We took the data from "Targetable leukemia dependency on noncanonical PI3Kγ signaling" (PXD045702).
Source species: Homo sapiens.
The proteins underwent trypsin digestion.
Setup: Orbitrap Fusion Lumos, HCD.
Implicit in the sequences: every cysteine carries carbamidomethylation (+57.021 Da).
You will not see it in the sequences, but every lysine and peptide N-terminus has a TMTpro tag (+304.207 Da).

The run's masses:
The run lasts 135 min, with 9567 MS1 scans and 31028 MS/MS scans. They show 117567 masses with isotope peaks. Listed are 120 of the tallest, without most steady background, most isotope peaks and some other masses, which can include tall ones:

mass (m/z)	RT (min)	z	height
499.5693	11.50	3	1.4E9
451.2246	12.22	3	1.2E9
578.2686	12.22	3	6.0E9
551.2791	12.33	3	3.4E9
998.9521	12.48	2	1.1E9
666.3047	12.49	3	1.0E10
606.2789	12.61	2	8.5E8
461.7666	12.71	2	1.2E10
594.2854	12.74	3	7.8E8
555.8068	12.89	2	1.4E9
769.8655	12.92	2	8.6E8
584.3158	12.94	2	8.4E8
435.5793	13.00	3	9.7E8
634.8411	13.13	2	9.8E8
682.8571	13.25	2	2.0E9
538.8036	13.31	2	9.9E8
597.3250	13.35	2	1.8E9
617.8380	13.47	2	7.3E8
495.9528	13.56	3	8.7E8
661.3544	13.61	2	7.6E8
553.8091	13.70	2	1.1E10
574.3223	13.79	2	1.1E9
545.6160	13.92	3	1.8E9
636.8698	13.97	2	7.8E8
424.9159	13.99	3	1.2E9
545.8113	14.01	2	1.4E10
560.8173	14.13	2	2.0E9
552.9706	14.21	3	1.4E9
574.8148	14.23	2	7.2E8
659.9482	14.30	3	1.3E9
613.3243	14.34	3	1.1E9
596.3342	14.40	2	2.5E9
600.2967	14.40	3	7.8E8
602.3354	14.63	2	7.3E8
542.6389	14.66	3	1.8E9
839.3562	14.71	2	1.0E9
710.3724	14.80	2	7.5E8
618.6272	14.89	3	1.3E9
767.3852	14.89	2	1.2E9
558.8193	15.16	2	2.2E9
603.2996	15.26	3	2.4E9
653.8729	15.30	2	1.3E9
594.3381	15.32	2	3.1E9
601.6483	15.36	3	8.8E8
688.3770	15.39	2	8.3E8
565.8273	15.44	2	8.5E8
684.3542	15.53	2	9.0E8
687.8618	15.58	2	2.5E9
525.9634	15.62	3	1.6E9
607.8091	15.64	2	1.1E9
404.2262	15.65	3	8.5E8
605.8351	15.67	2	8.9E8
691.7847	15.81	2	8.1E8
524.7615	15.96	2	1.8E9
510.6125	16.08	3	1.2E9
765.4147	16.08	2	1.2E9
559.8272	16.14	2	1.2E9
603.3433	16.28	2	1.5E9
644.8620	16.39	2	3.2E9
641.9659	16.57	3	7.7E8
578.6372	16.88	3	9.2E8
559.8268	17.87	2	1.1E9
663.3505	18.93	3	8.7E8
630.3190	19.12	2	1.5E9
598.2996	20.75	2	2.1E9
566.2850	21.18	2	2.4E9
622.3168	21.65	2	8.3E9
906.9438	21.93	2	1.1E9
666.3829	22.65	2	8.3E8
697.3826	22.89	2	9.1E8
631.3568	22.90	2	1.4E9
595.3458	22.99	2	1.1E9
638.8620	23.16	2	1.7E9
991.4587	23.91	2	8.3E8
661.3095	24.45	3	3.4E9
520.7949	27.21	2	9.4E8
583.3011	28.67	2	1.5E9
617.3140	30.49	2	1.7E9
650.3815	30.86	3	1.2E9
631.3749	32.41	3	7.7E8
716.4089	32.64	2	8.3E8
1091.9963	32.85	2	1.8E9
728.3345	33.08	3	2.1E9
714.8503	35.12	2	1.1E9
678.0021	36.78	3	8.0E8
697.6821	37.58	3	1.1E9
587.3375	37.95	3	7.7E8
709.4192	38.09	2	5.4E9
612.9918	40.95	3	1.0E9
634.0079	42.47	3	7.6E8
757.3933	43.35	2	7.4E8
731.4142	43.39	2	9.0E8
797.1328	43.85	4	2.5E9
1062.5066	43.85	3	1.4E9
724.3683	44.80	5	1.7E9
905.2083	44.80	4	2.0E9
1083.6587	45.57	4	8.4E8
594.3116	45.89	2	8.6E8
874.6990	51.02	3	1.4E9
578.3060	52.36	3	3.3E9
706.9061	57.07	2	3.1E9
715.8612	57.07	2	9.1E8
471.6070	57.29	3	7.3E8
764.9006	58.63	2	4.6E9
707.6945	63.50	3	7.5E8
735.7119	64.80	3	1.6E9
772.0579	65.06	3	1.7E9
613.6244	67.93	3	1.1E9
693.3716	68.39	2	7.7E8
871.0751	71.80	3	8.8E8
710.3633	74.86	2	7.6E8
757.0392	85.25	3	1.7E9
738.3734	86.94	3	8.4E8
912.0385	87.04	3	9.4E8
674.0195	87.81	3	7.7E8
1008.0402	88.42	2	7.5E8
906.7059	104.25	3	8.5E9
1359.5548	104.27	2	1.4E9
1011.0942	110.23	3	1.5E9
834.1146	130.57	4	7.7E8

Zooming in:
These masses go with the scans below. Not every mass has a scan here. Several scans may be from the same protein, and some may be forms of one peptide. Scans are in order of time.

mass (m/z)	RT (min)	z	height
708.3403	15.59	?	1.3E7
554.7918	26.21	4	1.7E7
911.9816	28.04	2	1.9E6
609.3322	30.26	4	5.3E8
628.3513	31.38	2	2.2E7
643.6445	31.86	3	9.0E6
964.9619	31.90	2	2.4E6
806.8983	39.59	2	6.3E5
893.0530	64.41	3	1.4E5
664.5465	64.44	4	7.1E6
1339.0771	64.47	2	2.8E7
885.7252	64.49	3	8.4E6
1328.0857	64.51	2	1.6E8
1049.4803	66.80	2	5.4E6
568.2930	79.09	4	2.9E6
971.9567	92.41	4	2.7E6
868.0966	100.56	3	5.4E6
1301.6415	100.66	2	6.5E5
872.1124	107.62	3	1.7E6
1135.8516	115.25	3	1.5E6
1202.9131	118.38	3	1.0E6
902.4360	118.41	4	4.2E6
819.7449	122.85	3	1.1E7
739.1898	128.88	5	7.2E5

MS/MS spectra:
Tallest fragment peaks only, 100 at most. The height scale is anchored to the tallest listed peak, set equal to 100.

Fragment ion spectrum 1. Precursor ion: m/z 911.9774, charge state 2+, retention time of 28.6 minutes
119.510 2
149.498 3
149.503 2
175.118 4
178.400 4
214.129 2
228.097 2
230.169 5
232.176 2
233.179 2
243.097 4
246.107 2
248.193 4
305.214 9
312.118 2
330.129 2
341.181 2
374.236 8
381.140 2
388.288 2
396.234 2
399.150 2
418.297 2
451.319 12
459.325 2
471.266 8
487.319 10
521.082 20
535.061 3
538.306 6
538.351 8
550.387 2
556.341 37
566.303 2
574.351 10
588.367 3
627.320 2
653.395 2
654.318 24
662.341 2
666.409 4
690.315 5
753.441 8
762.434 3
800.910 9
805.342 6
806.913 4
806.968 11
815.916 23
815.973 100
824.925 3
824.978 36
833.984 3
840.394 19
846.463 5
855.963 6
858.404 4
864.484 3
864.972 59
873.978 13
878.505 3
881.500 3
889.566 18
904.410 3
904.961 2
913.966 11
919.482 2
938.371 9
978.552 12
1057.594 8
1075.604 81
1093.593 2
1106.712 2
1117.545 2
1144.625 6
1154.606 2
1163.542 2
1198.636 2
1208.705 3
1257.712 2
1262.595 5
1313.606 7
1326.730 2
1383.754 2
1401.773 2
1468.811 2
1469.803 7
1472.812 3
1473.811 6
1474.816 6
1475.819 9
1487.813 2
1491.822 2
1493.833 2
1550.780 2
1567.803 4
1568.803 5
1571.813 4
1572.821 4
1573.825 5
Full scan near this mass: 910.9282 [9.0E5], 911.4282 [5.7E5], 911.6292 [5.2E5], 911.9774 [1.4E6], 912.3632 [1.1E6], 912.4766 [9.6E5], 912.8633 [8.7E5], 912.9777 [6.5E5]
Assigned peaks: none made
Proposed sequence: not identified

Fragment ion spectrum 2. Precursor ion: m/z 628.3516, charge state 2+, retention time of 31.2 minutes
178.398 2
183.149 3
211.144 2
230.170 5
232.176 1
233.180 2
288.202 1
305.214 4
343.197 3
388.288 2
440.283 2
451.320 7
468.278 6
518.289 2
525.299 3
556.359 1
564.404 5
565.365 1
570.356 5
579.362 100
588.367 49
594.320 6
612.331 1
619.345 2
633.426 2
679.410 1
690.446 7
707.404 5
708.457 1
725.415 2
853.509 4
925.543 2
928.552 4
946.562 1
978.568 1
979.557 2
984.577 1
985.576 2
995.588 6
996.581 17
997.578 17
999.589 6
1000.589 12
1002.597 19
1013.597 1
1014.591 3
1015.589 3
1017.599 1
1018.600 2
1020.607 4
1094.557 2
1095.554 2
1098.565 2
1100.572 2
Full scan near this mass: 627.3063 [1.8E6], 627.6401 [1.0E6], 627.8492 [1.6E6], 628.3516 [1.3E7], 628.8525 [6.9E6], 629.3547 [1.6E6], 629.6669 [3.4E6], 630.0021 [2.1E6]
Assigned peaks: 288.202: y2, 468.278: b1, 525.299: b2, 612.331: b3, 725.415: b4, 594.320: b3-H2O, 707.404: b4-H2O, 440.283: a1, 619.345: parent-H2O 2+, 305.214: cleaved tag
Proposed sequence: YGSLQDLR (highly likely, 90%)
Protein: Isoform 5 of Harmonin (USH1C, Q9Y6N9-5)

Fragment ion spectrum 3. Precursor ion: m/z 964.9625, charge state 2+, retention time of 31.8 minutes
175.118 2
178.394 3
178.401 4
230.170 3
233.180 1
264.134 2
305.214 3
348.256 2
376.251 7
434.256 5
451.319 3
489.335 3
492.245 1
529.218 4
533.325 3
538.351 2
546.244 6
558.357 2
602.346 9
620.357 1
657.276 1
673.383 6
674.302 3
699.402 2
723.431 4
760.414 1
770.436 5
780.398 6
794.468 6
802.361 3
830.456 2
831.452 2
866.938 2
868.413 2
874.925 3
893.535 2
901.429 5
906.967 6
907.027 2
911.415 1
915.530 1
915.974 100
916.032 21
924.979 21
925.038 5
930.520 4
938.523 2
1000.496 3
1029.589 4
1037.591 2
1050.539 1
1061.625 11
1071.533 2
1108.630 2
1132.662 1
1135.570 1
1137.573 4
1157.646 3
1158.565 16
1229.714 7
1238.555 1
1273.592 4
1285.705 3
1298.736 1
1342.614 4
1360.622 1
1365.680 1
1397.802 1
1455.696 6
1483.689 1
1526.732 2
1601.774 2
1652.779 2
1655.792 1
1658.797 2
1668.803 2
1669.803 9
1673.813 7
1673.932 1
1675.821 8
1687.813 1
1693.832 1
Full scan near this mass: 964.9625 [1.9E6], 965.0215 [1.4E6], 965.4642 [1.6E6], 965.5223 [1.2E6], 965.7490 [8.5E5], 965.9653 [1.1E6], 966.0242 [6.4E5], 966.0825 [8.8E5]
Assigned peaks: 175.118: y1, 546.244: y4, 674.302: y5, 802.361: y6, 901.429: y7, 1000.496: y8, 1071.533: y9, 1158.565: y10, 1273.592: y11, 376.251: b1, 489.335: b2, 529.218: y4-NH3, 657.276: y5-NH3, 1342.614: y12-H3PO4, 1455.696: y13-H3PO4, 558.357: b3-H3PO4, 673.383: b4-H3PO4, 760.414: b5-H3PO4, 831.452: b6-H3PO4, 911.415: b6-H2O, 930.520: b7-H3PO4, 1029.589: b8-H3PO4, 1157.646: b9-H3PO4, 1285.705: b10-H3PO4, 1365.680: b10-H2O, 348.256: a1, 915.974: parent-H3PO4 2+, 305.214: cleaved tag
Proposed sequence: ALS[Phospho]DSAVVQQPNCR (almost certain, 99%)
Protein: AF4/FMR2 family member 3 (AFF3, P51826)

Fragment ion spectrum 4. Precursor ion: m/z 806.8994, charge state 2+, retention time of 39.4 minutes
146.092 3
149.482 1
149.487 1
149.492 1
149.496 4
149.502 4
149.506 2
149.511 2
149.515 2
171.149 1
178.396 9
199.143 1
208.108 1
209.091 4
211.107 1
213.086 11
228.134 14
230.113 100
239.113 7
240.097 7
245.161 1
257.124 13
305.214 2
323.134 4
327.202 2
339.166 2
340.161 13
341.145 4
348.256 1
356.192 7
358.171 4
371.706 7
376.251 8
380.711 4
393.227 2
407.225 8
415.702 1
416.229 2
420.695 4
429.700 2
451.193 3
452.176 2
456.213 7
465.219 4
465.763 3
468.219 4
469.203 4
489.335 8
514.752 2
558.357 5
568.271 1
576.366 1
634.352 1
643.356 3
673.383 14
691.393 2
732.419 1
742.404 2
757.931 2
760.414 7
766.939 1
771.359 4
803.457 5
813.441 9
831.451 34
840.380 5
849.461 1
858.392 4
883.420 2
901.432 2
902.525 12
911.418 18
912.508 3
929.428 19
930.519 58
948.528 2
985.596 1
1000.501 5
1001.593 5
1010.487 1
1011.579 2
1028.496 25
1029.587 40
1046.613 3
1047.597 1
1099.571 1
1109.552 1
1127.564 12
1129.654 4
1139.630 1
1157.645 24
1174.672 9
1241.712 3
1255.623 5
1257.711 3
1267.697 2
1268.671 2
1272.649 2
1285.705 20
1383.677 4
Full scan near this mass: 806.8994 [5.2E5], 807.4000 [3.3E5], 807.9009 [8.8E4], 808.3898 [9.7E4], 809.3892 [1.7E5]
Compared with scan 3, this peptide measures about 316.13 Da lighter. Recurring here: scan 3's b1 and b2. Moved by the same mass: scan 3's y4 to 230.113 (y2 here), y5 to 358.171 (y3 here).
Assigned peaks: 230.113: y2, 358.171: y3, 376.251: b1, 489.335: b2, 771.359: b4, 858.392: b5, 929.428: b6, 1028.496: b7, 1127.564: b8, 1255.623: b9, 1383.677: b10, 213.086: y2-NH3, 340.161: y3-H2O, 341.145: y3-NH3, 468.219: y4-H2O, 469.203: y4-NH3, 568.271: y5-NH3, 558.357: b3-H3PO4, 673.383: b4-H3PO4, 760.414: b5-H3PO4, 840.380: b5-H2O, 831.451: b6-H3PO4, 911.418: b6-H2O, 930.519: b7-H3PO4, 1010.487: b7-H2O, 1029.587: b8-H3PO4, 1109.552: b8-H2O, 1157.645: b9-H3PO4, 1285.705: b10-H3PO4, 348.256: a1, 901.432: a6, 1000.501: a7, 1099.571: a8, 171.149: internal-VV-CO, 199.143: internal-VV, 228.134: internal-VQ, 257.124: internal-QQ, 327.202: internal-VVQ, 356.192: internal-VQQ, 305.214: cleaved tag
Proposed sequence: ALS[Phospho]DSAVVQQPN (almost certain, 99%)
Protein: AF4/FMR2 family member 3 (AFF3, P51826)

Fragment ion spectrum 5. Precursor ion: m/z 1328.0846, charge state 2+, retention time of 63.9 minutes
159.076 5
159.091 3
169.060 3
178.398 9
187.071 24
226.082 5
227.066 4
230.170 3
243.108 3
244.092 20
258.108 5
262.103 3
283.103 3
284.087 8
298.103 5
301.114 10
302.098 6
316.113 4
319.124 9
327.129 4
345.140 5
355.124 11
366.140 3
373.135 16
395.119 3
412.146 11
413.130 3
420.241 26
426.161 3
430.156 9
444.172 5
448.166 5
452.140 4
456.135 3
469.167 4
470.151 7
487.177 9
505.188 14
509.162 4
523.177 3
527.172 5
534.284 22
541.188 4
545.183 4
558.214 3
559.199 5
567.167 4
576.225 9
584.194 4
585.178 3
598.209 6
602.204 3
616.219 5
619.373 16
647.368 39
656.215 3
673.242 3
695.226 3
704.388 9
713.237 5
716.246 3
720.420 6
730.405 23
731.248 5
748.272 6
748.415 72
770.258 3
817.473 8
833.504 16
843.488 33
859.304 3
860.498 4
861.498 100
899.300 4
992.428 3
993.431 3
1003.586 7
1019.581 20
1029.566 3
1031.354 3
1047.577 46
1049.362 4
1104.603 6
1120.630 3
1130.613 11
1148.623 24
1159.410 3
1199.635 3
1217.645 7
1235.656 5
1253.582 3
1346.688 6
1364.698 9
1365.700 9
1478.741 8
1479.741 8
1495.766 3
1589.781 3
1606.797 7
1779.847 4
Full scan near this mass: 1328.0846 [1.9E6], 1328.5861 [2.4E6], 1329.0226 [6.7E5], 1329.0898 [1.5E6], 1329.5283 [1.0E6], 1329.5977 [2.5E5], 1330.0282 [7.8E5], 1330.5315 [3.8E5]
Assigned peaks: 262.103: y2, 319.124: y3, 448.166: y4, 505.188: y5, 576.225: y6, 748.272: y8, 1049.362: y11, 420.241: b1, 534.284: b2, 647.368: b3, 748.415: b4, 861.498: b5, 1047.577: b6, 1148.623: b7, 1235.656: b8, 1364.698: b9, 1478.741: b10, 1606.797: b11, 244.092: y2-H2O, 301.114: y3-H2O, 302.098: y3-NH3, 430.156: y4-H2O, 487.177: y5-H2O, 558.214: y6-H2O, 559.199: y6-NH3, 673.242: y7-H2O, 731.248: y8-NH3, 859.304: y9-H2O, 1031.354: y11-H2O, 1159.410: y12-H2O, 730.405: b4-H2O, 843.488: b5-H2O, 1029.566: b6-H2O, 1130.613: b7-H2O, 1217.645: b8-H2O, 1346.688: b9-H2O, 1589.781: b11-NH3, 619.373: a3, 720.420: a4, 833.504: a5, 1019.581: a6, 1120.630: a7, 159.076: internal-EG-CO, 169.060: internal-EG-H2O, 187.071: internal-EG, 243.108: internal-NQ, 258.108: internal-AGE, 298.103: internal-EGE-H2O, 316.113: internal-EGE, 373.135: internal-EGDA, 159.091: imm. W, 1365.700: b9 iso1, 1479.741: b10 iso1
Proposed sequence: DNLTLWTSENQGDEGDAGEGEN (almost certain, 99%)
Protein: 14-3-3 protein beta/alpha (YWHAB, P31946)

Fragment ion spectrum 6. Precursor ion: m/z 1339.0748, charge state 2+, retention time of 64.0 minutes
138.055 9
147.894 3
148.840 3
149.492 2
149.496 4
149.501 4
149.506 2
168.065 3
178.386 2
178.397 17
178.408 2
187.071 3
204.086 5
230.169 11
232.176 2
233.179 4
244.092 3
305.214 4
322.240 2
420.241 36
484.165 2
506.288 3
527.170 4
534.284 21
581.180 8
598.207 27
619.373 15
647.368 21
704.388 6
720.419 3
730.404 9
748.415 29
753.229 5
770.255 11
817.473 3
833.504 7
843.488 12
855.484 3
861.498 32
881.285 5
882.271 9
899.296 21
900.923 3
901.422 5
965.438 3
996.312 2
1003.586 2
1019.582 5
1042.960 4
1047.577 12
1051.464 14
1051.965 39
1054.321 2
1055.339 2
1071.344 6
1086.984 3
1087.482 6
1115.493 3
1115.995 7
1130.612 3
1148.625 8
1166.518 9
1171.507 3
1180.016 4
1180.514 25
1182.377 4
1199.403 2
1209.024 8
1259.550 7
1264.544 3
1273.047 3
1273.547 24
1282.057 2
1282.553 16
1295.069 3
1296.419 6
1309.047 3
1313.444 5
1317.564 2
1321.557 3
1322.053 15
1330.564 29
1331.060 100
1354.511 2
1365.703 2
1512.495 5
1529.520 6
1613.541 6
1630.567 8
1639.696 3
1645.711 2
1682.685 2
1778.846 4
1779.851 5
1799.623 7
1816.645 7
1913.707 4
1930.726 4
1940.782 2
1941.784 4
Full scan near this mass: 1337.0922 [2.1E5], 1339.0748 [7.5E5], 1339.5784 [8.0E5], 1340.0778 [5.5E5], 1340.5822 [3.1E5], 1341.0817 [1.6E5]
Against scan 5, the neutral mass is about 21.98 Da heavier. Recurring here: that scan's b1, b2, b3, b4, b5, b6 and b7. Moved by the same mass: scan 5's y5 to 527.170, y6 to 598.207, y8 to 770.255, y11 to 1071.344.
Assigned peaks: 527.170: y5, 598.207: y6, 770.255: y8, 899.296: y9, 1071.344: y11, 1199.403: y12, 1313.444: y13, 1529.520: y15, 1630.567: y16, 1816.645: y17, 420.241: b1, 534.284: b2, 647.368: b3, 748.415: b4, 861.498: b5, 1047.577: b6, 1148.625: b7, 1778.846: b13, 581.180: y6-NH3, 753.229: y8-NH3, 881.285: y9-H2O, 882.271: y9-NH3, 996.312: y10-H2O, 1054.321: y11-NH3, 1182.377: y12-NH3, 1296.419: y13-NH3, 1512.495: y15-NH3, 1613.541: y16-NH3, 1799.623: y17-NH3, 730.404: b4-H2O, 843.488: b5-H2O, 1130.612: b7-H2O, 506.288: a2, 619.373: a3, 720.419: a4, 833.504: a5, 1019.582: a6, 1330.564: parent-NH3 2+, 187.071: internal-EG, 244.092: internal-EN, 305.214: cleaved tag, 1779.851: b13 iso1
Proposed sequence: DNLTLWTSENQGDEGDAGEGEN and a sodium ion in place of a proton (+21.982 Da), position not fixed by the fragments (highly likely, 90%)
Protein: 14-3-3 protein beta/alpha (YWHAB, P31946)

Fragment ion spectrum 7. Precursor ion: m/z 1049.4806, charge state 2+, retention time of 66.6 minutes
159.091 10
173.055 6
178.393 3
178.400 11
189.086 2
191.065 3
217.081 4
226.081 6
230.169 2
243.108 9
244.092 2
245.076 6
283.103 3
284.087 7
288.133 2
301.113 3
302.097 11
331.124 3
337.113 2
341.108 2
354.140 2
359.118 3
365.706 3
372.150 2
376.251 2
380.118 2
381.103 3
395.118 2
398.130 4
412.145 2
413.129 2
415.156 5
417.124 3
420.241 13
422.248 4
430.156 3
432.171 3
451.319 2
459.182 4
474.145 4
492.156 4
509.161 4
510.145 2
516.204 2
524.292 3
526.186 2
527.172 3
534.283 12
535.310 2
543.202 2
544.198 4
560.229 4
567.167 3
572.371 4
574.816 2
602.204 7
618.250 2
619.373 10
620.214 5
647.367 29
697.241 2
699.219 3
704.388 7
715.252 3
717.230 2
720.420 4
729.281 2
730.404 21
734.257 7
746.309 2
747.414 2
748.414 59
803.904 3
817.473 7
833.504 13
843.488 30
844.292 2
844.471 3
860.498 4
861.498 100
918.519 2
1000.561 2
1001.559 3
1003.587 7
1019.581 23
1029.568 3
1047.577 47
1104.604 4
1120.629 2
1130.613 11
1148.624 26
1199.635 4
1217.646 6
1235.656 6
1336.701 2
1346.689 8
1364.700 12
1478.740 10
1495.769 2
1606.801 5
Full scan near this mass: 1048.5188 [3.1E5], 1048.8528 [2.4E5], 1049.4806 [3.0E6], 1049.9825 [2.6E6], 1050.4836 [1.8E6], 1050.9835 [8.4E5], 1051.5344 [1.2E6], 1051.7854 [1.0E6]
Relative to scan 5, the neutral mass is about 557.21 Da lighter. The peaks in common include that scan's b4, b5, b6, b7, b8, b9, b10 and b11. Shifted by that mass: that scan's y8 to 191.065 (y2 here), y11 to 492.156 (y5 here).
Assigned peaks: 191.065: y2, 492.156: y5, 620.214: y6, 734.257: y7, 420.241: b1, 534.283: b2, 647.367: b3, 748.414: b4, 861.498: b5, 1047.577: b6, 1148.624: b7, 1235.656: b8, 1364.700: b9, 1478.740: b10, 1606.801: b11, 173.055: y2-H2O, 302.097: y3-H2O, 417.124: y4-H2O, 474.145: y5-H2O, 602.204: y6-H2O, 717.230: y7-NH3, 730.404: b4-H2O, 843.488: b5-H2O, 844.471: b5-NH3, 1029.568: b6-H2O, 1130.613: b7-H2O, 1217.646: b8-H2O, 1346.689: b9-H2O, 619.373: a3, 720.420: a4, 833.504: a5, 1019.581: a6, 1120.629: a7, 1336.701: a9, 189.086: internal-TS, 217.081: internal-SE, 226.081: internal-EN-H2O, 243.108: internal-NQ, 244.092: internal-EN, 245.076: internal-DE, 288.133: internal-WT, 301.113: internal-QGD, 331.124: internal-SEN, 354.140: internal-ENQ-H2O, 359.118: internal-GDEG, 372.150: internal-ENQ, 415.156: internal-NQGD, 430.156: internal-QGDE, 432.171: internal-TSEN, 459.182: internal-SENQ, 159.091: imm. W
Proposed sequence: DNLTLWTSENQGDEGD (almost certain, 99%)
Protein: 14-3-3 protein beta/alpha (YWHAB, P31946)

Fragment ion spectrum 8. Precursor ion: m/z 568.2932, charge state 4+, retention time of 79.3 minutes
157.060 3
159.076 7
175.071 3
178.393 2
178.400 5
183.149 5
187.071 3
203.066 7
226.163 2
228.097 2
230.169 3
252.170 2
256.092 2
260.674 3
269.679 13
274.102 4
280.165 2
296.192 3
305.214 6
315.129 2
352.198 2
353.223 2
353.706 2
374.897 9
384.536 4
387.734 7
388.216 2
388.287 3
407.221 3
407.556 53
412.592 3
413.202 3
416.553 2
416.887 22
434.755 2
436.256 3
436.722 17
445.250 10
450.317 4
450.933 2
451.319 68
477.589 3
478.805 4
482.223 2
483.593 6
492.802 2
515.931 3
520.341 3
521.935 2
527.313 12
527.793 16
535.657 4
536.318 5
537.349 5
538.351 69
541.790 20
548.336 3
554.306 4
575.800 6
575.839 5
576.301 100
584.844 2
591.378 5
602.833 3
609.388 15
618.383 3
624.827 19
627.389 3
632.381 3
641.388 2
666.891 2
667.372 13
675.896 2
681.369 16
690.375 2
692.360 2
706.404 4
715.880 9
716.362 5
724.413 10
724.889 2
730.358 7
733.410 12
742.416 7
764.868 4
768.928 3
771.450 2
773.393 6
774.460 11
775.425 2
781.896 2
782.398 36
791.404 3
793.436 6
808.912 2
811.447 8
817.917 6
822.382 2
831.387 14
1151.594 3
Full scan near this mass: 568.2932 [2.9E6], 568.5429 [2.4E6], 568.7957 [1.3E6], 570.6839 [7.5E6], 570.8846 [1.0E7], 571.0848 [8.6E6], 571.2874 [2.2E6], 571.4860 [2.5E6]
Assigned peaks: 451.319: y1, 226.163: y1 2+, 538.351: y2, 269.679: y2 2+, 609.388: y3, 724.413: y4, 811.447: y5, 436.256: b1, 353.223: b3 2+, 436.722: b4 2+, 541.790: b6 2+, 730.358: b9 2+, 831.387: b11 2+, 520.341: y2-H2O, 260.674: y2-H2O 2+, 591.378: y3-H2O, 296.192: y3-H2O 2+, 706.404: y4-H2O, 353.706: y4-H2O 2+, 793.436: y5-H2O, 774.460: b4-H3PO4, 387.734: b4-H3PO4 2+, 492.802: b6-H3PO4 2+, 1151.594: b7-H3PO4, 576.301: b7-H3PO4 2+, 624.827: b8-H3PO4 2+, 681.369: b9-H3PO4 2+, 724.889: b10-H3PO4 2+, 764.868: b10-H2O 2+, 782.398: b11-H3PO4 2+, 822.382: b11-H2O 2+, 817.917: b12-H3PO4 2+, 159.076: internal-AS, 175.071: internal-SD-CO, 187.071: internal-DA, 203.066: internal-SD, 256.092: internal-SDA-H2O, 274.102: internal-SDA, 413.202: internal-PLSD, 305.214: cleaved tag
Proposed sequence: MLRS[Phospho]PIS[Phospho]PLSDASK (almost certain, 99%)
Protein: AF4/FMR2 family member 3 (AFF3, P51826)

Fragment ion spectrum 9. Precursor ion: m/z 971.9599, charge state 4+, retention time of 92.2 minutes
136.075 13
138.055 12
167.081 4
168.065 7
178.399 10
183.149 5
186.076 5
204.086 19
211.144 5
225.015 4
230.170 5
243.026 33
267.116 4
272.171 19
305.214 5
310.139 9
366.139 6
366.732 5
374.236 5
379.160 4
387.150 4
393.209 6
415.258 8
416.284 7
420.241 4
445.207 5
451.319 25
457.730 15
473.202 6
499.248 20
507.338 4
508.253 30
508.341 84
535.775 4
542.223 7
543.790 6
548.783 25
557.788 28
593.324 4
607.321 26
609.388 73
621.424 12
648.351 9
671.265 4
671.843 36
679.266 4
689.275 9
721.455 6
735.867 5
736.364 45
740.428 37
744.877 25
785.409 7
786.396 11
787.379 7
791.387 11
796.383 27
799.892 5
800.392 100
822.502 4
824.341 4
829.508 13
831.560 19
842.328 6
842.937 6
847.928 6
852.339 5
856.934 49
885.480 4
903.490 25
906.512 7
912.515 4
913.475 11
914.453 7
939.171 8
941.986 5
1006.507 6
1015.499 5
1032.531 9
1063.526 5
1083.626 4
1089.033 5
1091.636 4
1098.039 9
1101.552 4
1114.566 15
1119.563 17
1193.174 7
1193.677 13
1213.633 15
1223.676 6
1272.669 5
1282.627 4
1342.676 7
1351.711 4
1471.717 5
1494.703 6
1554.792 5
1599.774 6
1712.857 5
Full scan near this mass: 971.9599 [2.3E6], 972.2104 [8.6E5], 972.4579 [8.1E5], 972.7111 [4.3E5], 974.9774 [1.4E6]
Assigned peaks: 451.319: y1, 508.341: y2, 621.424: y3, 831.560: y5, 416.284: y5 2+, 721.455: b4, 822.502: b5, 1351.711: b10, 138.055: HexNAc fragment, 168.065: HexNAc-2H2O, 186.076: HexNAc-H2O, 204.086: HexNAc, 366.139: HexHexNAc, 1091.636: Y0 2+, 1193.174: Y1 2+, 305.214: cleaved tag, 1193.677: Y1 2+ iso1
Proposed sequence: GVFITNETGQPLIGK plus an N-glycan near 1703 Da; its composition is open (highly likely, 90%)
Protein: Lysosomal alpha-glucosidase (GAA, P10253)

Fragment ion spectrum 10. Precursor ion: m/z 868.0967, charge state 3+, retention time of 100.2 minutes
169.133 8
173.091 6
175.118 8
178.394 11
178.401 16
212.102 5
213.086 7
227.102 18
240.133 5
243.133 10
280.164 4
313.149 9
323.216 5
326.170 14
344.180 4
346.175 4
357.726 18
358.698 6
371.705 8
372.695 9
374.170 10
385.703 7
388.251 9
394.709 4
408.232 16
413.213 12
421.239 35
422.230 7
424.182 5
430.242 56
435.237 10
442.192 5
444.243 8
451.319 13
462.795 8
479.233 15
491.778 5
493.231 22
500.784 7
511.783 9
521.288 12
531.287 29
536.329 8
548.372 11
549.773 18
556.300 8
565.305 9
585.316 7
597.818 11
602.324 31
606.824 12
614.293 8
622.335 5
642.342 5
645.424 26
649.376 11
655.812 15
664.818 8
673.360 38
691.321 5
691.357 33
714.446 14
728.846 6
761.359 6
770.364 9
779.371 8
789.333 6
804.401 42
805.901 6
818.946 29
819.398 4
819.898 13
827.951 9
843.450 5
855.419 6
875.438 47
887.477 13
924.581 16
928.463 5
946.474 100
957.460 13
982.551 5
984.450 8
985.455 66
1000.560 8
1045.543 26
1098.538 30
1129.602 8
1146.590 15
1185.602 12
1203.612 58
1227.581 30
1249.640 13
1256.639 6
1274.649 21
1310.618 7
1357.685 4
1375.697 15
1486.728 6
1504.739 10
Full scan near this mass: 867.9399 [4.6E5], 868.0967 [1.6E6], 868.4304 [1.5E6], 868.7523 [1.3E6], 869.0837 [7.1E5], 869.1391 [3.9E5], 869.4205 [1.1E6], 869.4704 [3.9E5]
Assigned peaks: 175.118: y1, 430.242: y4, 531.287: y5, 602.324: y6, 673.360: y7, 804.401: y8, 875.438: y9, 946.474: y10, 1045.543: y11, 1146.590: y12, 1203.612: y13, 1274.649: y14, 1375.697: y15, 1504.739: y16, 521.288: b2, 622.335: b3, 789.333: b4, 985.455: b6, 1098.538: b7, 1227.581: b8, 413.213: y4-NH3, 928.463: y10-H2O, 1185.602: y13-H2O, 1256.639: y14-H2O, 1357.685: y15-H2O, 1486.728: y16-H2O, 691.357: b4-H3PO4, 887.477: b6-H3PO4, 1000.560: b7-H3PO4, 1129.602: b8-H3PO4, 1310.618: b9-H2O, 957.460: a6, 173.091: internal-TA, 243.133: internal-LE, 326.170: internal-LET-H2O, 344.180: internal-LET
Proposed sequence: TDTS[Phospho]PVLETAGTVAAMAATPSAR (almost certain, 98%)
Protein: Pseudouridylate synthase TRUB1 (TRUB1, Q8WWH5)

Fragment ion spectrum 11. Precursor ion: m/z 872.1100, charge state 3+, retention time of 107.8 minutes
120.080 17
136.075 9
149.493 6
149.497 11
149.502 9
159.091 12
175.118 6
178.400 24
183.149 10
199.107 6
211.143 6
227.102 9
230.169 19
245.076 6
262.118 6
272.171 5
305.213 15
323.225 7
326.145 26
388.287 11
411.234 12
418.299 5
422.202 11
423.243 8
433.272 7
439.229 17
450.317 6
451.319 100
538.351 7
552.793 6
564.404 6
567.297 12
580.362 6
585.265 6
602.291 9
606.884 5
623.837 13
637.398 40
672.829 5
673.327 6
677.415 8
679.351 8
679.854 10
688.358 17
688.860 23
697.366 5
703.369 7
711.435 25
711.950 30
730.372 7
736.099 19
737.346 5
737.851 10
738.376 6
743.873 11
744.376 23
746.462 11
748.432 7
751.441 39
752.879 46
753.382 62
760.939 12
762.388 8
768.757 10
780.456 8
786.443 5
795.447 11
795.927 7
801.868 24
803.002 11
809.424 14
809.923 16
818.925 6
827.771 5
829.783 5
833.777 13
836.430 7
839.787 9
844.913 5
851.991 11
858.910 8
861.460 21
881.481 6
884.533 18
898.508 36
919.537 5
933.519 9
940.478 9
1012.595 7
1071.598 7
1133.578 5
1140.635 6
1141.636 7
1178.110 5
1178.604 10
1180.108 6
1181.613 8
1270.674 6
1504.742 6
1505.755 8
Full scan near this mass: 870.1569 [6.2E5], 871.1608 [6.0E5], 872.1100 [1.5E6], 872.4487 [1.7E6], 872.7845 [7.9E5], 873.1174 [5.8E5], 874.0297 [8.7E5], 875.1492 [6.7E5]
Assigned peaks: 451.319: y1, 637.398: y2, 751.441: y3, 898.508: y4, 1140.635: y6, 672.829: b9 2+, 737.346: b10 2+, 801.868: b11 2+, 881.481: y4-NH3, 423.243: b5-H3PO4 2+, 1133.578: b8-H3PO4, 567.297: b8-H3PO4 2+, 623.837: b9-H3PO4 2+, 688.358: b10-H3PO4 2+, 1504.742: b11-H3PO4, 752.879: b11-H3PO4 2+, 809.424: b12-H3PO4 2+, 120.080: imm. F, 159.091: imm. W, 305.213: cleaved tag, 673.327: b9 2+ iso1, 688.860: b10-H3PO4 2+ iso1, 737.851: b10 2+ iso1, 753.382: b11-H3PO4 2+ iso1, 809.923: b12-H3PO4 2+ iso1, 1141.636: y6 iso1, 1505.755: b11-H3PO4 iso1
Proposed sequence: REVSS[Phospho]SSNLEEIFNWK picked at isotope +1 (about even, 60%); alternatively REVS[Phospho]SSSNLEEIFNWK picked at isotope +1 (less likely, 25%); alternatively REVSSSS[Phospho]NLEEIFNWK picked at isotope +1 (less likely, 5%); alternatively REVSSS[Phospho]SNLEEIFNWK picked at isotope +1 (less likely, 5%)
Protein: Protein ABHD15 (ABHD15, Q6UXT9)

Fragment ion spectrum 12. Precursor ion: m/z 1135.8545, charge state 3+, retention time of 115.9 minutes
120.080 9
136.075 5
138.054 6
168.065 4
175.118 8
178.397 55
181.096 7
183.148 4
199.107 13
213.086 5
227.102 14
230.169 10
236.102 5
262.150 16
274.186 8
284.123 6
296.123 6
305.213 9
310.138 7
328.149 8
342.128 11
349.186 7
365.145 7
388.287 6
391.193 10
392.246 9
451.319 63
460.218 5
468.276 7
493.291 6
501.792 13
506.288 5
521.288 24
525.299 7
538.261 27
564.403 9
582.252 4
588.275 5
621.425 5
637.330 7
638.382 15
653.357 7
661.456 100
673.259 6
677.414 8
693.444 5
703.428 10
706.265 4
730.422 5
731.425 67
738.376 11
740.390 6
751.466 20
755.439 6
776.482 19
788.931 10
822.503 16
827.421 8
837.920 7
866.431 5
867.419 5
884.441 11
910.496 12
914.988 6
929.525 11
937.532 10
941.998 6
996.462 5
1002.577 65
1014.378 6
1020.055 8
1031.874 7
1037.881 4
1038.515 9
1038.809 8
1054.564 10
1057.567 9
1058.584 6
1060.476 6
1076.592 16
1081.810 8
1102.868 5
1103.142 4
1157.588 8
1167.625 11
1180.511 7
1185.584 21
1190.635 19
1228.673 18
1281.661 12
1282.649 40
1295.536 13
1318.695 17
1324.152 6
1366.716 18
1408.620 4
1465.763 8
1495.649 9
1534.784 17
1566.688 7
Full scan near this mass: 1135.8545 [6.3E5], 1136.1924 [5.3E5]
Assigned peaks: none made
Proposed sequence: unknown

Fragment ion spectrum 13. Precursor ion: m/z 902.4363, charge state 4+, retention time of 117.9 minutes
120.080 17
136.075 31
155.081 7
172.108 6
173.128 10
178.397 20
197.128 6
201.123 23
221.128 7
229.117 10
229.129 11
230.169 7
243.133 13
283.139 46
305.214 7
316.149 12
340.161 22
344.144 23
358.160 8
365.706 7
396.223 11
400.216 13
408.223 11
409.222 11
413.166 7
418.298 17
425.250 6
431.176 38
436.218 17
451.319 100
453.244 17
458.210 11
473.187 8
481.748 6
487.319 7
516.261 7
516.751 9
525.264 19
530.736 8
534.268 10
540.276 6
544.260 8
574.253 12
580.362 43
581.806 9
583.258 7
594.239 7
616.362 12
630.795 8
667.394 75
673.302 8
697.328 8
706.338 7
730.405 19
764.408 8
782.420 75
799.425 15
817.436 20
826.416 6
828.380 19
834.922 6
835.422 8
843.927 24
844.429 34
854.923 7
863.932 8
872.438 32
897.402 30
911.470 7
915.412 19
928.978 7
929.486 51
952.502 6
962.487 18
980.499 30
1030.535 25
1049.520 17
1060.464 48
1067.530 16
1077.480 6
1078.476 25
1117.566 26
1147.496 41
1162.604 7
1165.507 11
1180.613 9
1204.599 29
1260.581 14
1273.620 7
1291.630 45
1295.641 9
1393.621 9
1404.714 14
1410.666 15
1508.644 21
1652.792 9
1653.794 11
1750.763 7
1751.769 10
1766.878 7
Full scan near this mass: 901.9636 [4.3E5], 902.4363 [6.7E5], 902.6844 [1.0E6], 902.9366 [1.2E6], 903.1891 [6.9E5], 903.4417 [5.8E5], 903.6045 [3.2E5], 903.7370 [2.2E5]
Assigned peaks: 451.319: y1, 580.362: y2, 667.394: y3, 782.420: y4, 929.486: y5, 1030.535: y6, 1117.566: y7, 1204.599: y8, 1291.630: y9, 1404.714: y10, 843.927: y13 2+, 872.438: y14 2+, 928.978: y15 2+, 418.298: b1, 828.380: b4, 915.412: b5, 1078.476: b6, 1165.507: b7, 1393.621: b9, 1508.644: b10, 1750.763: b12, 764.408: y4-H2O, 911.470: y5-H2O, 1273.620: y9-H2O, 834.922: y13-H2O 2+, 863.932: y14-NH3 2+, 487.319: b2-H3PO4, 616.362: b3-H3PO4, 730.405: b4-H3PO4, 817.436: b5-H3PO4, 897.402: b5-H2O, 980.499: b6-H3PO4, 1060.464: b6-H2O, 1067.530: b7-H3PO4, 1147.496: b7-H2O, 1180.613: b8-H3PO4, 1260.581: b8-H2O, 1295.641: b9-H3PO4, 1410.666: b10-H3PO4, 1652.792: b12-H3PO4, 155.081: internal-GP, 173.128: internal-SL-CO, 201.123: internal-SL, 229.117: internal-LD, 243.133: internal-LE, 283.139: internal-PGQ, 316.149: internal-SLD, 340.161: internal-GPGQ, 344.144: internal-LDD, 358.160: internal-DLE, 396.223: internal-PGQL, 431.176: internal-SLDD, 473.187: internal-DDLE, 120.080: imm. F, 136.075: imm. Y, 305.214: cleaved tag, 835.422: y13-H2O 2+ iso1, 844.429: y13 2+ iso1, 1653.794: b12-H3PO4 iso1, 1751.769: b12 iso1
Proposed sequence: IS[Phospho]ENSYSLDDLEIGPGQLSSSTFDSEK (almost certain, 99%)
Protein: LIM domain and actin-binding protein 1 (LIMA1, Q9UHB6)

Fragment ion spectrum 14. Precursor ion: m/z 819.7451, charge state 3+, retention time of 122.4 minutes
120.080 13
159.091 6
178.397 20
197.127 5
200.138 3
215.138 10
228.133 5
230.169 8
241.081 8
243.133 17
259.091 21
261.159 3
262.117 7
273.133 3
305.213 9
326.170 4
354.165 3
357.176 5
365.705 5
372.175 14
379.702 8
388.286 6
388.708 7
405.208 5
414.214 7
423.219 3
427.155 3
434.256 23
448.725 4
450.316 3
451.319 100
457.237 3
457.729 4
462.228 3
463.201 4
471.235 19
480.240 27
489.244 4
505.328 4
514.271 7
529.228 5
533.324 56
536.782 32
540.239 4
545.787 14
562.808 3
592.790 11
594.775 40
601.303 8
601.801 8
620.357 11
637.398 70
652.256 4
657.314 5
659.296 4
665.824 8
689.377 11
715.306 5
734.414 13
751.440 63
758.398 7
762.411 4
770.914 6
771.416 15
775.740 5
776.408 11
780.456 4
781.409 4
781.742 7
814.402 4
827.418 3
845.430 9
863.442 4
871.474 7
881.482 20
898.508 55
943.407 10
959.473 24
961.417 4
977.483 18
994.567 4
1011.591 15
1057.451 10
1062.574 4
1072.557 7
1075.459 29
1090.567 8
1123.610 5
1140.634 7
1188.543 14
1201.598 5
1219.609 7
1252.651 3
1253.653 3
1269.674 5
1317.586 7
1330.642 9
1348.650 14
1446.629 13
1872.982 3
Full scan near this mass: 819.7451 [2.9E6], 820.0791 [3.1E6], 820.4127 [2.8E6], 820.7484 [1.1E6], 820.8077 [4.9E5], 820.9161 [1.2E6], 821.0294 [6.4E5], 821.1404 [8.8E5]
Assigned peaks: 451.319: y1, 637.398: y2, 751.440: y3, 898.508: y4, 1011.591: y5, 1140.634: y6, 1269.674: y7, 434.256: b1, 533.324: b2, 620.357: b3, 961.417: b6, 1075.459: b7, 1188.543: b8, 1317.586: b9, 1446.629: b10, 734.414: y3-NH3, 881.482: y4-NH3, 994.567: y5-NH3, 1123.610: y6-NH3, 1252.651: y7-NH3, 827.418: y11-NH3 2+, 689.377: b4-H3PO4, 776.408: b5-H3PO4, 863.442: b6-H3PO4, 943.407: b6-H2O, 977.483: b7-H3PO4, 1057.451: b7-H2O, 1090.567: b8-H3PO4, 1219.609: b9-H3PO4, 1348.650: b10-H3PO4, 505.328: a2, 200.138: internal-NL-CO, 215.138: internal-LE-CO, 228.133: internal-NL, 241.081: internal-EE-H2O, 243.133: internal-LE, 259.091: internal-EE, 261.159: internal-IF, 262.117: internal-FN, 354.165: internal-LEE-H2O, 357.176: internal-NLE, 372.175: internal-LEE, 120.080: imm. F, 159.091: imm. W, 305.213: cleaved tag, 1253.653: y7-NH3 iso1
Proposed sequence: EVSS[Phospho]SSNLEEIFNWK (highly likely, 85%); alternatively EVSSS[Phospho]SNLEEIFNWK (less likely, 10%)
Protein: Protein ABHD15 (ABHD15, Q6UXT9)

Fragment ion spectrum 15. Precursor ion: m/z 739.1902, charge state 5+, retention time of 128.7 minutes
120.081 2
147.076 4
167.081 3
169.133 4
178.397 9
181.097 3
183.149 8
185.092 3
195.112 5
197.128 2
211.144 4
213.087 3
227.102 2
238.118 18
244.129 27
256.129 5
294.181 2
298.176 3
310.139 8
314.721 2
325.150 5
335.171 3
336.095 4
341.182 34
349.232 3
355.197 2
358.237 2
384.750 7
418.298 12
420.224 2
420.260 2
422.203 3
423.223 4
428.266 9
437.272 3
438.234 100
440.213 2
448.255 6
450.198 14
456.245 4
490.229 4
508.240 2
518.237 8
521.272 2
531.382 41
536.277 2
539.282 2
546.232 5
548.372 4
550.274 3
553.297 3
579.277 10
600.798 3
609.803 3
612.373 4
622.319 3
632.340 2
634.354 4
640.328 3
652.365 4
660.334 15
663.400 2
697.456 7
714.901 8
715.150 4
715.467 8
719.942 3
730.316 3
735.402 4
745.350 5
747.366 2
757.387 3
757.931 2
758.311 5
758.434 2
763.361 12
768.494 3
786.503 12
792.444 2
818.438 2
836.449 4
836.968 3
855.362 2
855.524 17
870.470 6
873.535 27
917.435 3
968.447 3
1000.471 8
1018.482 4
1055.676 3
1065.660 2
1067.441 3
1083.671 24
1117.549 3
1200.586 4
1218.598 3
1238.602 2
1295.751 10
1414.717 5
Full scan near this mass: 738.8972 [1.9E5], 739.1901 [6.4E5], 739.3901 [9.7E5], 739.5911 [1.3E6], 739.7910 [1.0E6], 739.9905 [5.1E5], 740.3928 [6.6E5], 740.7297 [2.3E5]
Assigned peaks: none made
Proposed sequence: no confident match

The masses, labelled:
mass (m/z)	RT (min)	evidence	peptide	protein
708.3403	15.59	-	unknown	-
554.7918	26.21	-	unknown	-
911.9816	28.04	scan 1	unknown	-
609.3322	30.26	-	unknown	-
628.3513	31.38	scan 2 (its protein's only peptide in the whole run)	YGSLQDLR	USH1C (rests on one peptide)
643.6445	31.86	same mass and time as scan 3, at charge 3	ALS[Phospho]DSAVVQQPNCR	AFF3
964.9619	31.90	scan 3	ALS[Phospho]DSAVVQQPNCR	AFF3
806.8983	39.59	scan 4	ALS[Phospho]DSAVVQQPN	AFF3
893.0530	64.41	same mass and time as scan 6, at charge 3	DNLTLWTSENQGDEGDAGEGEN with a sodium ion in place of a proton (+21.982 Da); the site is not settled	YWHAB
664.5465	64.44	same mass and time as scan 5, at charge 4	DNLTLWTSENQGDEGDAGEGEN	YWHAB
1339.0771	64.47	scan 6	DNLTLWTSENQGDEGDAGEGEN, carrying a sodium ion in place of a proton (+21.982 Da) at an undetermined site	YWHAB
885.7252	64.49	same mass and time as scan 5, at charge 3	DNLTLWTSENQGDEGDAGEGEN	YWHAB
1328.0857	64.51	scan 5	DNLTLWTSENQGDEGDAGEGEN	YWHAB
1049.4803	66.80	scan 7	DNLTLWTSENQGDEGD	YWHAB
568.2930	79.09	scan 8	MLRS[Phospho]PIS[Phospho]PLSDASK	AFF3
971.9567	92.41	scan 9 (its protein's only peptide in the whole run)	GVFITNETGQPLIGK, glycosylated (about 1703 Da of glycan, composition uncertain)	GAA (rests on one peptide)
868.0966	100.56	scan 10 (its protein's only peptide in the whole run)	TDTS[Phospho]PVLETAGTVAAMAATPSAR	TRUB1 (rests on one peptide)
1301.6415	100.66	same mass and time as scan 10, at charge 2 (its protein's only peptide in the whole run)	TDTS[Phospho]PVLETAGTVAAMAATPSAR	TRUB1 (rests on one peptide)
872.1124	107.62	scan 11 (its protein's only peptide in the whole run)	REVSS[Phospho]SSNLEEIFNWK picked at isotope +1 (site uncertain)	ABHD15 (rests on one peptide)
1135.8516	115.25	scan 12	unknown	-
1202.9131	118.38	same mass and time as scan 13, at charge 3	IS[Phospho]ENSYSLDDLEIGPGQLSSSTFDSEK	LIMA1
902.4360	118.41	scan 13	IS[Phospho]ENSYSLDDLEIGPGQLSSSTFDSEK	LIMA1
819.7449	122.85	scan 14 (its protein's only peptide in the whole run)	EVSS[Phospho]SSNLEEIFNWK (site uncertain)	ABHD15 (rests on one peptide)
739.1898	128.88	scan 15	unknown	-

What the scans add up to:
- Scans 3, 4 and 8: 3 peptides of AF4/FMR2 family member 3 (AFF3, P51826). These scans cover residues 391-404 and 875-888 of its 1226 residues.
- Scans 5, 6 and 7: 2 peptides of 14-3-3 protein beta/alpha (YWHAB, P31946). These scans cover residues 225-246 of its 246 residues.
- Scans 11 and 14: 2 peptides of Protein ABHD15 (ABHD15, Q6UXT9). These scans cover residues 448-463 of its 468 residues.